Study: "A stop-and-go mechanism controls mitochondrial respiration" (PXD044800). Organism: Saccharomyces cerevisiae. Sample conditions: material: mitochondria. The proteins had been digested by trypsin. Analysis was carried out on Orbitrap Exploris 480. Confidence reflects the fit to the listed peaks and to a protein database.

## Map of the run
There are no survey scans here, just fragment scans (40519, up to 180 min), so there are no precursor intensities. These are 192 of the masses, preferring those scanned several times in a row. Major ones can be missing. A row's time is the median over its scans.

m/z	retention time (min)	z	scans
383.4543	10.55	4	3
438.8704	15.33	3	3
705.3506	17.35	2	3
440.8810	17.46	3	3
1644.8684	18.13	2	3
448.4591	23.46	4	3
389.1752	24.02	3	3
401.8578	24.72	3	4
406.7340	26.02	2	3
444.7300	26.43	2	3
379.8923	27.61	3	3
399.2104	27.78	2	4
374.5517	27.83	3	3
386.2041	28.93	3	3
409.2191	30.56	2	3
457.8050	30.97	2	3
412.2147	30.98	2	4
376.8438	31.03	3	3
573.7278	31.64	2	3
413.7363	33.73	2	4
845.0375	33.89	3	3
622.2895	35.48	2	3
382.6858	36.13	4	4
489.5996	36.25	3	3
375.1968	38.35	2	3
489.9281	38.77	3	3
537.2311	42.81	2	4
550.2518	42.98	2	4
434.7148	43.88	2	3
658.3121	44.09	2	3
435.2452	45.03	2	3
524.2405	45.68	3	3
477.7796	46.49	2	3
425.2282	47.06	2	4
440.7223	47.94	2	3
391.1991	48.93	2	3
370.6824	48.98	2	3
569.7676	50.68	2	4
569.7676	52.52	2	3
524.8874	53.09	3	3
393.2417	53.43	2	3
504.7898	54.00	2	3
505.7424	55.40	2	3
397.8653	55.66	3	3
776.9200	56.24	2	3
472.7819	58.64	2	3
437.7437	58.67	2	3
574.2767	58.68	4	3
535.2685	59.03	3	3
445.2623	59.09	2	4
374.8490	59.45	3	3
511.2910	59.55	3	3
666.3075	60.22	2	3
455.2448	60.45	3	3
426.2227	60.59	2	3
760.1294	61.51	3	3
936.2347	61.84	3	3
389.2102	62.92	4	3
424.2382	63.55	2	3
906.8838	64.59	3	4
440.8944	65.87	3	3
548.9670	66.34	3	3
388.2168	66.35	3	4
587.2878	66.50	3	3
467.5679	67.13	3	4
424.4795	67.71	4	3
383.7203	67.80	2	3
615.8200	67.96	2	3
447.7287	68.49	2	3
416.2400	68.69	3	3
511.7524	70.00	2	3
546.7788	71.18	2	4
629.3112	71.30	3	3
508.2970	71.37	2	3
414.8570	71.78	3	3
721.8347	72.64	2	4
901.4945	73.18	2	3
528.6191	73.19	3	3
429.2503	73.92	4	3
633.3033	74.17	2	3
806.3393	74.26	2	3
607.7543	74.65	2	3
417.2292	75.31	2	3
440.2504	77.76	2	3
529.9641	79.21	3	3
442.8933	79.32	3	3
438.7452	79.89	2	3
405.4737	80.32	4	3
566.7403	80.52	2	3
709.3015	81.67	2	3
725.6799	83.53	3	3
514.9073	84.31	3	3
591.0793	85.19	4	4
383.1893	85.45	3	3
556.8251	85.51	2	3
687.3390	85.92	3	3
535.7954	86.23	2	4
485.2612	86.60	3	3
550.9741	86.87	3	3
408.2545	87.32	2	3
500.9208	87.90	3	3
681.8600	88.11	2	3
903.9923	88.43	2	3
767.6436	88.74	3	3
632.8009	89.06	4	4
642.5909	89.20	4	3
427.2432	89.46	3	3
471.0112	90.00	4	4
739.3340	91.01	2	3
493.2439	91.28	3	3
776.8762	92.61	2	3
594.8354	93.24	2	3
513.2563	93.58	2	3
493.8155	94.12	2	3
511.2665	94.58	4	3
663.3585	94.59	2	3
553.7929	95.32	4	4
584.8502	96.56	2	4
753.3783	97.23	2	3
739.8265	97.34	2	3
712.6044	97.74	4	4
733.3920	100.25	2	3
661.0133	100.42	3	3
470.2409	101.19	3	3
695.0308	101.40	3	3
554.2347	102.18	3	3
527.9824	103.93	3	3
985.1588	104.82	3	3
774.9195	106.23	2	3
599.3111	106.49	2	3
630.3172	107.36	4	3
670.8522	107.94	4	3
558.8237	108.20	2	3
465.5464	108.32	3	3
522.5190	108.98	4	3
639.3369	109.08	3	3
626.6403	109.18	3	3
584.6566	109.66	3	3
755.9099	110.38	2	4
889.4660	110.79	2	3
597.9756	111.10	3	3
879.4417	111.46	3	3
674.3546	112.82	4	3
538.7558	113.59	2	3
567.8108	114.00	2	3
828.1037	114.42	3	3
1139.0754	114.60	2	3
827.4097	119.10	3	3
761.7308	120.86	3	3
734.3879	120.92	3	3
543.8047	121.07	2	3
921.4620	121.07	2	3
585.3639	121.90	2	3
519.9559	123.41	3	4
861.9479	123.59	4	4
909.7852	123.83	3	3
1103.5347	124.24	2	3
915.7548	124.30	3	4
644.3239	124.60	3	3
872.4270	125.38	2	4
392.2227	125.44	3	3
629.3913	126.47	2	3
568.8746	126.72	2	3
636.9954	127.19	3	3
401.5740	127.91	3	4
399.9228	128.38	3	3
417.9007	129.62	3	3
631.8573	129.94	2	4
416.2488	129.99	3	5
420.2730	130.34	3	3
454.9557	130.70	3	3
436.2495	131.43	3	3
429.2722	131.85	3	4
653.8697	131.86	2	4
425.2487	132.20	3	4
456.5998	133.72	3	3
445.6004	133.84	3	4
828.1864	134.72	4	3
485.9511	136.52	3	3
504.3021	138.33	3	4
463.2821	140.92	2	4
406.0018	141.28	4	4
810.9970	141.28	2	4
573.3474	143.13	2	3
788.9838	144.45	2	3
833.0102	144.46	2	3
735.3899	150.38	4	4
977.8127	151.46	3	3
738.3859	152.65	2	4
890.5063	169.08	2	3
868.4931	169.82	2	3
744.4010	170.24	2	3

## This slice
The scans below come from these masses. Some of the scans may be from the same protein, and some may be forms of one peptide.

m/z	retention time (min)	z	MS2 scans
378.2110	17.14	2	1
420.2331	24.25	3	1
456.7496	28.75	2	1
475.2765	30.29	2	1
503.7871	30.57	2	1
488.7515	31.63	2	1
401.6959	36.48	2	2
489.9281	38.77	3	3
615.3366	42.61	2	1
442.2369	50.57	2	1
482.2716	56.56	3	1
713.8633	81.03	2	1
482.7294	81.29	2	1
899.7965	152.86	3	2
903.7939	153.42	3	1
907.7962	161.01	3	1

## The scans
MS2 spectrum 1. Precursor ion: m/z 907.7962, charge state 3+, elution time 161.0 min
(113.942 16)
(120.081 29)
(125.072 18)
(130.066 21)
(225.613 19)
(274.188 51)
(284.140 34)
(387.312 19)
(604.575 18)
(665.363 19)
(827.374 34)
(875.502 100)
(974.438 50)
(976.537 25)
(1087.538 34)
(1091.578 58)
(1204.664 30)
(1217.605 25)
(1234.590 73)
Annotation:
274.188,y2 +VR
665.363,y5 +IYD
875.502,y7 +PI
976.537,y8 +T
1091.578,y9 +D
1204.664,y10 +L
827.374,b7
974.438,b8 +F
1087.538,b9 +I
1234.590,b10 +F
284.140,int PW
120.081,imm. F
ID: (+27.99)-IFNEGTHFIFPWLDTPIIYDVR
Conf.: very low, 35%

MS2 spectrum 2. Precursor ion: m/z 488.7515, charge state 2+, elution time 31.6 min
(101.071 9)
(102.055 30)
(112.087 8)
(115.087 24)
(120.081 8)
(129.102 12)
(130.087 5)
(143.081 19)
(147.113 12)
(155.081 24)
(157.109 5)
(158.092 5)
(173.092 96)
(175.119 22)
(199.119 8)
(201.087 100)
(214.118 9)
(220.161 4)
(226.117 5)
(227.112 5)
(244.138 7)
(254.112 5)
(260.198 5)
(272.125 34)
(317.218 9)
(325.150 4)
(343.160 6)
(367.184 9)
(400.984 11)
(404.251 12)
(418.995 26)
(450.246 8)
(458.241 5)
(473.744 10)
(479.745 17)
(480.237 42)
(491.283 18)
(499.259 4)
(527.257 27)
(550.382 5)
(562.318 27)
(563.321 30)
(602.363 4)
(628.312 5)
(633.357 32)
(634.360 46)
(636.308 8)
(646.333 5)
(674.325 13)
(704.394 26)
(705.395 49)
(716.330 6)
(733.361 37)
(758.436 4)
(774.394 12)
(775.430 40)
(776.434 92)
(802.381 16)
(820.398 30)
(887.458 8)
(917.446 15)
Annotation:
175.119,y1 +R
450.246,y3 +FQ
636.308,y5 +GE
733.361,y6 +P
367.184,y6^2
820.398,y7 +S
244.138,b2 +RS
527.257,b5 +PGE
674.325,b6 +F
802.381,b7 +Q
157.109,y1-H2O
158.092,y1-NH3
716.330,y6-NH3
227.112,b2-NH3
499.259,a5
646.333,a6
774.394,a7
479.745,precursor-H2O^2
480.237,precursor-NH3^2
101.071,imm. Q
102.055,imm. E
112.087,imm. R-NH3
120.081,imm. F
ID: RSPGEFQR
Conf.: very high, 99%

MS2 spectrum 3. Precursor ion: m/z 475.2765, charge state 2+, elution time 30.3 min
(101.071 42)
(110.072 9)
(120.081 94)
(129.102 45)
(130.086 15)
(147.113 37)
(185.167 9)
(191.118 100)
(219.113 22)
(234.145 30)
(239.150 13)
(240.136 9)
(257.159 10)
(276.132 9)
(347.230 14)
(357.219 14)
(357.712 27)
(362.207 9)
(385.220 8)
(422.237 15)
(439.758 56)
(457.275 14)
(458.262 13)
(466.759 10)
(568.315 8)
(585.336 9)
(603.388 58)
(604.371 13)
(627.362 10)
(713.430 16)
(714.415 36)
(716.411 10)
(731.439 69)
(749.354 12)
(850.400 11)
Annotation:
147.113,y1 +K
234.145,y2 +S
347.230,y3 +L
603.388,y5 +KQ
731.439,y6 +Q
439.758,y7^2 +F
219.113,b2 +AF
716.411,b6
129.102,y1-H2O
130.086,y1-NH3
457.275,y4-H2O
458.262,y4-NH3
713.430,y6-H2O
714.415,y6-NH3
357.219,y6-H2O^2
357.712,y6-NH3^2
191.118,a2
466.759,precursor-NH3^2
257.159,int QK
276.132,int FQ
385.220,int QKQ
101.071,imm. Q
120.081,imm. F
ID: AFQKQLSK
Conf.: very high, 99%

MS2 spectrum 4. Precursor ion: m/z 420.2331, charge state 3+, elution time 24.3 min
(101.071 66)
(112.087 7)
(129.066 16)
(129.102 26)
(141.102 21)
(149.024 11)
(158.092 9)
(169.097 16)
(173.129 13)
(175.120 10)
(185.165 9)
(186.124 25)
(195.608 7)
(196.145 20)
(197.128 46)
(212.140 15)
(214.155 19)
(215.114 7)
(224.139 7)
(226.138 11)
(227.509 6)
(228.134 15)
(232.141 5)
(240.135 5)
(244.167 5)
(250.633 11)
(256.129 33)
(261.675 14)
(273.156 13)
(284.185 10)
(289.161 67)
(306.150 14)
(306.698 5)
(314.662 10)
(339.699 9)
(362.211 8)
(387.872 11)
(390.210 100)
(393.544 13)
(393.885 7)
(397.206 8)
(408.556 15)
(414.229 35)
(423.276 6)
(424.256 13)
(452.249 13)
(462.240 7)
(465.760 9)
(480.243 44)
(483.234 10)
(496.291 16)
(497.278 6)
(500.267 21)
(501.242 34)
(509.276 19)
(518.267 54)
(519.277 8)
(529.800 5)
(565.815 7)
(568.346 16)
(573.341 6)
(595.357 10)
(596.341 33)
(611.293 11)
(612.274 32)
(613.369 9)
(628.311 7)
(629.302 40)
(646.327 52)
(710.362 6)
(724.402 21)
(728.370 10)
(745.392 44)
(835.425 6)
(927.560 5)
Annotation:
175.120,y1 +R
232.141,y2 +G
289.161,y3 +G
390.210,y4 +T
195.608,y4^2
518.267,y5 +Q
646.327,y6 +Q
745.392,y7 +V
465.760,y8^2 +K(+57.02)
509.276,y9^2 +S
565.815,y10^2 +L
613.369,b5
158.092,y1-NH3
215.114,y2-NH3
501.242,y5-NH3
250.633,y5-H2O^2
628.311,y6-H2O
629.302,y6-NH3
314.662,y6-H2O^2
728.370,y7-NH3
224.139,b2-H2O
496.291,b4-H2O
497.278,b4-NH3
595.357,b5-H2O
596.341,b5-NH3
724.402,b6-NH3
362.211,b6-H2O^2
101.071,a1
214.155,a2
414.229,precursor-H2O^3
228.134,int VQ
273.156,int SK(+57.02)
112.087,imm. R-NH3
ID: QLSK(+57.02)VQQTGGR
Conf.: high, 90%

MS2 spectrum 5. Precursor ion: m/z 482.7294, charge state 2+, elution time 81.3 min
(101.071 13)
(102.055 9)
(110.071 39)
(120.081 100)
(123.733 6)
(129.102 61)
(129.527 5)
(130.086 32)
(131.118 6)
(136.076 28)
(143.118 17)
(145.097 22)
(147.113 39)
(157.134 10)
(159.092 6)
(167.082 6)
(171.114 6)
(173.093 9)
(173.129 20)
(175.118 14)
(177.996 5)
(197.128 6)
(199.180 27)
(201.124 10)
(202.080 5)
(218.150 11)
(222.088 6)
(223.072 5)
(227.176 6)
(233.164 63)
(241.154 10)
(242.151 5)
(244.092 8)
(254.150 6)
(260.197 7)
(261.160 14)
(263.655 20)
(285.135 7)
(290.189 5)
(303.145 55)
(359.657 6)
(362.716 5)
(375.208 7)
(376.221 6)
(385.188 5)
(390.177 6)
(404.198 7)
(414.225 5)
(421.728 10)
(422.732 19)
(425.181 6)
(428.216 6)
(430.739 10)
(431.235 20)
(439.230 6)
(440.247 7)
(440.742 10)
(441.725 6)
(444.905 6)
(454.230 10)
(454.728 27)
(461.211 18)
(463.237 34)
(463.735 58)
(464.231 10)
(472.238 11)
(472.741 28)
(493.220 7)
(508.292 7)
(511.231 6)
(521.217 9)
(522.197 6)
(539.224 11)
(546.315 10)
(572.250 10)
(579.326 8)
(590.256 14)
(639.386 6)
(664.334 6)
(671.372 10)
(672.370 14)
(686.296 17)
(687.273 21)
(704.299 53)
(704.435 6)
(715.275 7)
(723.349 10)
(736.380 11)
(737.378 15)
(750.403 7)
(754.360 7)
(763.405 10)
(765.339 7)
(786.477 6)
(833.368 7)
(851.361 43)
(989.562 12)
Annotation:
303.145,y2 +HF
404.198,y3 +T
461.211,y4 +G
590.256,y5 +E
704.299,y6 +N
851.361,y7 +F
261.160,b2 +IF
375.208,b3 +N
285.135,y2-H2O
572.250,y5-H2O
686.296,y6-H2O
687.273,y6-NH3
833.368,y7-H2O
233.164,a2
425.181,int EGTH
102.055,imm. E
110.071,imm. H
120.081,imm. F
ID: IFNEGTHF
Conf.: very high, 99%

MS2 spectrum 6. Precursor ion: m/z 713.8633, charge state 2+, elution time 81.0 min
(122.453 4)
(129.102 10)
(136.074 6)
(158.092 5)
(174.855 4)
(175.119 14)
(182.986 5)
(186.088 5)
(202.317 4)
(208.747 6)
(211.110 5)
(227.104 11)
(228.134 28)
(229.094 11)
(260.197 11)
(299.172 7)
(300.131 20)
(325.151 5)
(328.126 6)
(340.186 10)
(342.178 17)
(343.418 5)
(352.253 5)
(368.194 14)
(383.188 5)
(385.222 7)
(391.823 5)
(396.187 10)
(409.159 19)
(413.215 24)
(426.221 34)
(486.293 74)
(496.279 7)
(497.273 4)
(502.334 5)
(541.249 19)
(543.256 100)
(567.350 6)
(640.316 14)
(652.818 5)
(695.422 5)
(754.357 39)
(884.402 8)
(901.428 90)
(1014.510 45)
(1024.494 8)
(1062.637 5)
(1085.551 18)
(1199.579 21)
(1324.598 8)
Annotation:
175.119,y1 +R
426.221,y4 +GGH
541.249,y5 +D
640.316,y6 +V
754.357,y7 +N
901.428,y8 +F
1014.510,y9 +L
1085.551,y10 +A
1199.579,y11 +N
228.134,b2 +IN
342.178,b3 +N
413.215,b4 +A
158.092,y1-NH3
884.402,y8-NH3
211.110,b2-NH3
325.151,b3-NH3
396.187,b4-NH3
385.222,a4
186.088,int NA
229.094,int NN
299.172,int NAL
300.131,int NNA
ID: INNALFNVDGGHR
Conf.: very high, 99%

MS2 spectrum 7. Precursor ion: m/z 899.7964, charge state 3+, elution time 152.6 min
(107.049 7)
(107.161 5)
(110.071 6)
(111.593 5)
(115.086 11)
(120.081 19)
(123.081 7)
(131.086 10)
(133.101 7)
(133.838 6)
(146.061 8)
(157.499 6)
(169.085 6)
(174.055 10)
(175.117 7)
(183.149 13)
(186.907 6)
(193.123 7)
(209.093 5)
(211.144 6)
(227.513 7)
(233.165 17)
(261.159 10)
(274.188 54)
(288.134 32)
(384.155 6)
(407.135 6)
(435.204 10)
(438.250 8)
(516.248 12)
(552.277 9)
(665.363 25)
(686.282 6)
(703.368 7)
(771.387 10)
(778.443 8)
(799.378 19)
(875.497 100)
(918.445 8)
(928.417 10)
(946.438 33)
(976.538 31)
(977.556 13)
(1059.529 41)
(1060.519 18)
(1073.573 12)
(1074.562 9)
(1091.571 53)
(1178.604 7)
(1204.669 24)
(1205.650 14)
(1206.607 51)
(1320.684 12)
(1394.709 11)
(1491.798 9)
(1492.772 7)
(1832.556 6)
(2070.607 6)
Annotation:
175.117,y1 +R
274.188,y2 +V
552.277,y4 +YD
665.363,y5 +I
778.443,y6 +I
875.497,y7 +P
438.250,y7^2
976.538,y8 +T
1091.571,y9 +D
1204.669,y10 +L
1394.709,y11 +W(+3.99)
1491.798,y12 +P
261.159,b2 +IF
799.378,b7
946.438,b8 +F
1059.529,b9 +I
1206.607,b10 +F
1073.573,b18^2
1074.562,y9-NH3
928.417,b8-H2O
233.165,a2
918.445,a8
1178.604,a10
183.149,int PI-CO
211.144,int PI
288.134,int PW(+3.99)
435.204,int FPW(+3.99)
516.248,int PW(+3.99)LD
110.071,imm. H
120.081,imm. F
ID: IFNEGTHFIFPW(+3.99)LDTPIIYDVR
Conf.: high, 90%

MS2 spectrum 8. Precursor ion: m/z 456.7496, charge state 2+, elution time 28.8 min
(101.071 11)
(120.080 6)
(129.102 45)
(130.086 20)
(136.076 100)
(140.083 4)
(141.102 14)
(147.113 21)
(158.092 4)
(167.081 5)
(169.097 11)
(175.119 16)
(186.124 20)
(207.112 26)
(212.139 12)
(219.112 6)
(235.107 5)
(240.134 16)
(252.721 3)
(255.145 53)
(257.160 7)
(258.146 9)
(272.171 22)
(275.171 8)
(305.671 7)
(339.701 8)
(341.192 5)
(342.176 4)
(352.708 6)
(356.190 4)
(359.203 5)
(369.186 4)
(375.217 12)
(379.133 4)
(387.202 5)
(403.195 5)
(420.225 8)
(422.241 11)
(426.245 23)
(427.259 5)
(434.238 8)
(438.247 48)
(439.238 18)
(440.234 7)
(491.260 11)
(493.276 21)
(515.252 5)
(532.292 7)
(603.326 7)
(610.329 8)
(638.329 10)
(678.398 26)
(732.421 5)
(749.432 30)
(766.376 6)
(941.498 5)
Annotation:
147.113,y1 +K
275.171,y2 +Q
422.241,y3 +F
493.276,y4 +A
678.398,y5 +K(+57.02)
339.701,y5^2
749.432,y6 +A
375.217,y6^2
235.107,b2 +YA
420.225,b3 +K(+57.02)
491.260,b4 +A
638.329,b5 +F
766.376,b6 +Q
129.102,y1-H2O
130.086,y1-NH3
257.160,y2-H2O
258.146,y2-NH3
403.195,b3-NH3
207.112,a2
219.112,int AF
101.071,imm. Q
120.080,imm. F
136.076,imm. Y
ID: YAK(+57.02)AFQK
Conf.: high, 90%

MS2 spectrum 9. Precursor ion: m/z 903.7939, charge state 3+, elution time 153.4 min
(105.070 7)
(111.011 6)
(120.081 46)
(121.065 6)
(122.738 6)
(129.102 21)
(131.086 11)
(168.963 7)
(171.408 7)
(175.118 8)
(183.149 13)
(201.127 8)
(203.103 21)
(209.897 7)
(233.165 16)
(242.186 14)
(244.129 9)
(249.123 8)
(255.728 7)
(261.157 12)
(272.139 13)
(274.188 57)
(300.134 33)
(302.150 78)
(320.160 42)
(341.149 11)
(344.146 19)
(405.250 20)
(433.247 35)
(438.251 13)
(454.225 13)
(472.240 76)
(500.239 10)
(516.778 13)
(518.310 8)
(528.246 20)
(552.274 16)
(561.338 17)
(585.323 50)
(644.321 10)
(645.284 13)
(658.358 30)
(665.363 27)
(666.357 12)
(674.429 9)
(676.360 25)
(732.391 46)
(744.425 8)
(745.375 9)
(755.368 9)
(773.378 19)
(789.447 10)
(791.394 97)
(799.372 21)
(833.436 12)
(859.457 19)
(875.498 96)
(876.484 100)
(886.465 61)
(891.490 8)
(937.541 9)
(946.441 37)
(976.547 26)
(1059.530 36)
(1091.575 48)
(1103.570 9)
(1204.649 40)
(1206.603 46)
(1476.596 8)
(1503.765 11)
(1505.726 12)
Against scan 7, the neutral mass is about 11.99 Da heavier. Shared peaks include scan 7's y2, y4, y5, y7, y7^2, y8, y9 and y10. Moved by the same mass: that scan's y12 to 1503.765.
Annotation:
175.118,y1 +R
274.188,y2 +V
552.274,y4 +YD
665.363,y5 +I
875.498,y7 +PI
438.251,y7^2
976.547,y8 +T
1091.575,y9 +D
1204.649,y10 +L
1503.765,y12 +PW(+15.99)
1103.570,y18^2
261.157,b2 +IF
799.372,b7
946.441,b8 +F
1059.530,b9 +I
1206.603,b10 +F
1505.726,b12 +PW(+15.99)
645.284,b6-NH3
233.165,a2
528.246,int PW(+15.99)LD
120.081,imm. F
ID: IFNEGTHFIFPW(+15.99)LDTPIIYDVR
Conf.: moderate, 70%

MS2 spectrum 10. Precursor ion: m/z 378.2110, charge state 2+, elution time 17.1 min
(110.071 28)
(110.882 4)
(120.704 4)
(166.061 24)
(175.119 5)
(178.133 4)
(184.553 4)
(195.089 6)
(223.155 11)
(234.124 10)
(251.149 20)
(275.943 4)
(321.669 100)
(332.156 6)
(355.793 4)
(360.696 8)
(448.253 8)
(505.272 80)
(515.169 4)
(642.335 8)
Annotation:
175.119,y1 +R
448.253,y4 +VSS
505.272,y5 +G
642.335,y6 +H
321.669,y6^2
251.149,b2 +IH
332.156,y3-NH3
223.155,a2
195.089,int HG
110.071,imm. H
ID: IHGVSSR
Conf.: very high, 98%

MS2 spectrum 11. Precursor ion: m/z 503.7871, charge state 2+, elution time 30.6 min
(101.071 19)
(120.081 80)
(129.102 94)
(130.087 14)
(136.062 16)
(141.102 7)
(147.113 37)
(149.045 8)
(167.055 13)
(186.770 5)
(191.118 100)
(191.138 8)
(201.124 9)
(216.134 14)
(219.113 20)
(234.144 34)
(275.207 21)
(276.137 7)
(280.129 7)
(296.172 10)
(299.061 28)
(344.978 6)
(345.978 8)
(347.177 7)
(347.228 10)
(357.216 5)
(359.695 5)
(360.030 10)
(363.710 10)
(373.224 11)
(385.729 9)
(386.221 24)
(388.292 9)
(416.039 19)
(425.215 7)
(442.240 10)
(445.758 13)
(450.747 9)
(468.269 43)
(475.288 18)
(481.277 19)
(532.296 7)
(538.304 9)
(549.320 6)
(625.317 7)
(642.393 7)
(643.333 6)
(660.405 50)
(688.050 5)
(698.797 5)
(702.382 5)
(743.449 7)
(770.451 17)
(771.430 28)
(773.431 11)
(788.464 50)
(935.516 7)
Against scan 3, this peptide measures about 57.02 Da heavier. The peaks in common include that scan's b2, y1, y2 and y3. Moved by the same mass, divided by the ion's charge: that scan's b6 to 773.431, y5 to 660.405, y6 to 788.464, y7^2 to 468.269.
Annotation:
147.113,y1 +K
234.144,y2 +S
347.228,y3 +L
475.288,y4 +Q
660.405,y5 +K(+57.02)
788.464,y6 +Q
468.269,y7^2 +F
219.113,b2 +AF
773.431,b6
129.102,y1-H2O
130.087,y1-NH3
216.134,y2-H2O
642.393,y5-H2O
770.451,y6-H2O
771.430,y6-NH3
385.729,y6-H2O^2
386.221,y6-NH3^2
191.118,a2
201.124,int LS
276.137,int FQ
442.240,int QK(+57.02)Q
101.071,imm. Q
120.081,imm. F
ID: AFQK(+57.02)QLSK
Conf.: high, 90%

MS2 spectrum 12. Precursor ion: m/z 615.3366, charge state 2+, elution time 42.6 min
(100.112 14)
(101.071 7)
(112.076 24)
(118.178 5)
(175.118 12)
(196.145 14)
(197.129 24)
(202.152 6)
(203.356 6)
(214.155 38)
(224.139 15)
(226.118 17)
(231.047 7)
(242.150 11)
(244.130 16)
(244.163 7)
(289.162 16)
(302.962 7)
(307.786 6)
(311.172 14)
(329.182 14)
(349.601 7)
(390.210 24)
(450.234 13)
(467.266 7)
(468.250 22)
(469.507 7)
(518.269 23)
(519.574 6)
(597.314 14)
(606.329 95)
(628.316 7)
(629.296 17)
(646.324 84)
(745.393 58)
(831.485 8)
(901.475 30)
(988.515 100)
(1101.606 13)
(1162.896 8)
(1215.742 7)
Against scan 4, the neutral mass is about 29.02 Da lighter. Recurring here: scan 4's y1, y3, y4, y5, y6 and y7.
Annotation:
175.118,y1 +R
289.162,y3 +GG
390.210,y4 +T
518.269,y5 +Q
646.324,y6 +Q
745.393,y7 +V
901.475,y8 +K(+27.99)
988.515,y9 +S
1101.606,y10 +L
242.150,b2 +QL
329.182,b3 +S
628.316,y6-H2O
629.296,y6-NH3
224.139,b2-H2O
311.172,b3-H2O
467.266,b4-H2O
468.250,b4-NH3
101.071,a1
214.155,a2
606.329,precursor-H2O^2
226.118,int SK(+27.99)-H2O
244.130,int SK(+27.99)
ID: QLSK(+27.99)VQQTGGR
Conf.: high, 90%

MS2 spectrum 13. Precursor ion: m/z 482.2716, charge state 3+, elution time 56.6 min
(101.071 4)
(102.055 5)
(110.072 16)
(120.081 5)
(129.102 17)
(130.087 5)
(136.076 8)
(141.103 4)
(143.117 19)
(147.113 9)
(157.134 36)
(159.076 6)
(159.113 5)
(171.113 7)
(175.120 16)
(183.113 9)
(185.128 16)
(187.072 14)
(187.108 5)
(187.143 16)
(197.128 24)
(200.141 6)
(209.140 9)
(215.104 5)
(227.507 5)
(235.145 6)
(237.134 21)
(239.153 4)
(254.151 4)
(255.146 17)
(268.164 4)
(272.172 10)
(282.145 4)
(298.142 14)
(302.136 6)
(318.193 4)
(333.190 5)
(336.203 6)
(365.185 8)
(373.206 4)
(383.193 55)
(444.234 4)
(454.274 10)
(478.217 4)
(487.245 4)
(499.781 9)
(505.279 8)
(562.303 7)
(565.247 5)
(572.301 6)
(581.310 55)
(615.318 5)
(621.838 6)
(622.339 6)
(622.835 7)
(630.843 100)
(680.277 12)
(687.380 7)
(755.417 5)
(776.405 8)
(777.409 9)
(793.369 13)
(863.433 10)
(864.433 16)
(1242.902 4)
Annotation:
175.120,y1 +R
505.279,y5
755.417,y7 +IH
499.781,y9^2 +SR
581.310,y10^2 +Y
630.843,y11^2 +V
687.380,y12^2 +I
185.128,b2 +AI
572.301,y10-H2O^2
621.838,y11-H2O^2
622.339,y11-NH3^2
157.134,a2
110.072,imm. H
136.076,imm. Y
ID: AIVYSRIHGVSSR
Conf.: very high, 99%

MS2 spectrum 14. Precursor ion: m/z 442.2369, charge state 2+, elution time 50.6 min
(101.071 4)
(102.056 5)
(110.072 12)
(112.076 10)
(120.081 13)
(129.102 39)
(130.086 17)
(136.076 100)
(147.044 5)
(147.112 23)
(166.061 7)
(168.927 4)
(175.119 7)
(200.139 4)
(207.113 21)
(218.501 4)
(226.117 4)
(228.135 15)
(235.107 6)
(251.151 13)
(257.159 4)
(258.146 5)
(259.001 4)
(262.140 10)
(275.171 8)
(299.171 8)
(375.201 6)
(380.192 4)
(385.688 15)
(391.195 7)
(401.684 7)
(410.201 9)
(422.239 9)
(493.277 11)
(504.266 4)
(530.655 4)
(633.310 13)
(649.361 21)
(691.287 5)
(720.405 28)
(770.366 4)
Relative to scan 8, the neutral mass is about 29.03 Da lighter. Recurring here: scan 8's b2, y1, y2, y3 and y4. Moved by the same mass: that scan's b3 to 391.195, y5 to 649.361, y6 to 720.405.
Annotation:
147.112,y1 +K
275.171,y2 +Q
422.239,y3 +F
493.277,y4 +A
649.361,y5 +K(+27.99)
720.405,y6 +A
235.107,b2 +YA
391.195,b3 +K(+27.99)
129.102,y1-H2O
130.086,y1-NH3
257.159,y2-H2O
258.146,y2-NH3
207.113,a2
200.139,int AK(+27.99)-CO
228.135,int AK(+27.99)
299.171,int AK(+27.99)A
375.201,int K(+27.99)AF
101.071,imm. Q
120.081,imm. F
136.076,imm. Y
ID: YAK(+27.99)AFQK
Conf.: high, 90%

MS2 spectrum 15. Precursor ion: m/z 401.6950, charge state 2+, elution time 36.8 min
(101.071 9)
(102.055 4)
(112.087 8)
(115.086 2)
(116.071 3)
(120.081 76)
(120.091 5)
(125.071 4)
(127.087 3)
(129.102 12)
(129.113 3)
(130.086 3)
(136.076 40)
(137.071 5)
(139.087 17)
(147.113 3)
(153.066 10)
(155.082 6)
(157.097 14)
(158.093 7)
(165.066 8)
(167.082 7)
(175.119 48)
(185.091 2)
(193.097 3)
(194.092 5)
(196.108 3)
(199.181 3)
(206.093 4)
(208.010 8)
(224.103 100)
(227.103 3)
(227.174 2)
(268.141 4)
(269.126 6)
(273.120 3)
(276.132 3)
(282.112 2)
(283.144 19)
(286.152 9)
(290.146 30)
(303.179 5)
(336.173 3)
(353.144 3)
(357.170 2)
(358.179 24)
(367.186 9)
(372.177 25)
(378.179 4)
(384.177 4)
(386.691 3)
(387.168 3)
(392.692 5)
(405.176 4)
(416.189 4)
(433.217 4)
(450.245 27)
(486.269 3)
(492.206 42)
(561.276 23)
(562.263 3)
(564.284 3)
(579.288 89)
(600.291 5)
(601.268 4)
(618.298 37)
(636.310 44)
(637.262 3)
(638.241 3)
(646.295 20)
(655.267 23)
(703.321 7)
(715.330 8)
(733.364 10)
Against scan 2, this peptide measures about 174.11 Da lighter. Shared peaks include that scan's y1, y3, y5, y6 and y6^2. Shifted by that mass: scan 2's b5 to 353.144 (b4 here).
Annotation:
175.119,y1 +R
303.179,y2 +Q
450.245,y3 +F
579.288,y4 +E
290.146,y4^2
636.310,y5 +G
733.364,y6 +P
367.186,y6^2
167.082,b2 +S(-18.01)P
224.103,b3 +G
353.144,b4 +E
158.093,y1-NH3
286.152,y2-NH3
433.217,y3-NH3
561.276,y4-H2O
562.263,y4-NH3
618.298,y5-H2O
358.179,y6-H2O^2
206.093,b3-H2O
139.087,a2
196.108,a3
392.692,precursor-H2O^2
127.087,int PG-CO
155.082,int PG
276.132,int FQ
387.168,int EFQ-H2O
405.176,int EFQ
101.071,imm. Q
102.055,imm. E
112.087,imm. R-NH3
120.081,imm. F
129.113,imm. R
ID: S(-18.01)PGEFQR
Conf.: moderate, 80%

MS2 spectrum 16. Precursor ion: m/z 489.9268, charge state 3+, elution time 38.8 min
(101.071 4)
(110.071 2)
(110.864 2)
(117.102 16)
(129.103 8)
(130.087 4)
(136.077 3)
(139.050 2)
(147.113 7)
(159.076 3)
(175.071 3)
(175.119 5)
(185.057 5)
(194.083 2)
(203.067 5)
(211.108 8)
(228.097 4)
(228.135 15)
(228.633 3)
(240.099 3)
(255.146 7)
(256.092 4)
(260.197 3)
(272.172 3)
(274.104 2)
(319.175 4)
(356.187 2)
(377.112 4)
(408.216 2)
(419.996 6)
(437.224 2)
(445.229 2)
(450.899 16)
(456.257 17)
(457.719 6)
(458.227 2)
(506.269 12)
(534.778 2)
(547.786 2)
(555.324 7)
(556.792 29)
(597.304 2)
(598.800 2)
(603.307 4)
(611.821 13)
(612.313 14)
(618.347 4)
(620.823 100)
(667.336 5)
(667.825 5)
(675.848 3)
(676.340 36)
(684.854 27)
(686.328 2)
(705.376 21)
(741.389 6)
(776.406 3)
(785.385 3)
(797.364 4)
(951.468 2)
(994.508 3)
Annotation:
175.119,y1 +R
272.172,y2 +P
456.257,y4 +PS
228.633,y4^2
555.324,y5 +V
741.389,y7 +GQ(+0.98)
506.269,y10^2 +GGR
556.792,y11^2 +T
620.823,y12^2 +Q
684.854,y13^2 +Q
228.135,b2 +VQ
598.800,b12^2
255.146,y2-NH3
667.336,y6-NH3
547.786,y11-H2O^2
611.821,y12-H2O^2
612.313,y12-NH3^2
675.848,y13-H2O^2
676.340,y13-NH3^2
211.108,b2-NH3
994.508,b10-H2O
159.076,int TG
101.071,imm. Q
ID: VQQTGGRGQ(+0.98)VPSPR
Conf.: high, 95%

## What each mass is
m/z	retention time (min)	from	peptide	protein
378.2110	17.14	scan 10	IHGVSSR	PHB2
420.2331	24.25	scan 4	QLSK(+57.02)VQQTGGR	PHB2
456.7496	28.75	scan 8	YAK(+57.02)AFQK	PHB2
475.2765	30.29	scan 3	AFQKQLSK	PHB2
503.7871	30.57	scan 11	AFQK(+57.02)QLSK	PHB2
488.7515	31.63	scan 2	RSPGEFQR	PHB2
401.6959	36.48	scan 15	S(-18.01)PGEFQR (uncertain)	PHB2, if the peptide is right
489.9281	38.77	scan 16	VQQTGGRGQ(+0.98)VPSPR	PHB2
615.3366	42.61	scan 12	QLSK(+27.99)VQQTGGR	PHB2
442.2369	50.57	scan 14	YAK(+27.99)AFQK	PHB2
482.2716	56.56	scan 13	AIVYSRIHGVSSR	PHB2
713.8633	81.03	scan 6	INNALFNVDGGHR	PHB2
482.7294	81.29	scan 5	IFNEGTHF	PHB2
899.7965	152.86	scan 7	IFNEGTHFIFPW(+3.99)LDTPIIYDVR	PHB2
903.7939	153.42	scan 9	IFNEGTHFIFPW(+15.99)LDTPIIYDVR (uncertain)	PHB2, if the peptide is right
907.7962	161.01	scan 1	(+27.99)-IFNEGTHFIFPWLDTPIIYDVR (only a guess)	PHB2, if the peptide is right

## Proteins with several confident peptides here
- Scans 2, 3, 4, 5, 6, 7, 8, 10, 11, 12, 13, 14 and 16: 10 peptides of Prohibitin-2 (PHB2, P50085). These scans cover residues 3-35 and 54-101 of its 310 residues. Scans 1, 9 and 15 may belong here too.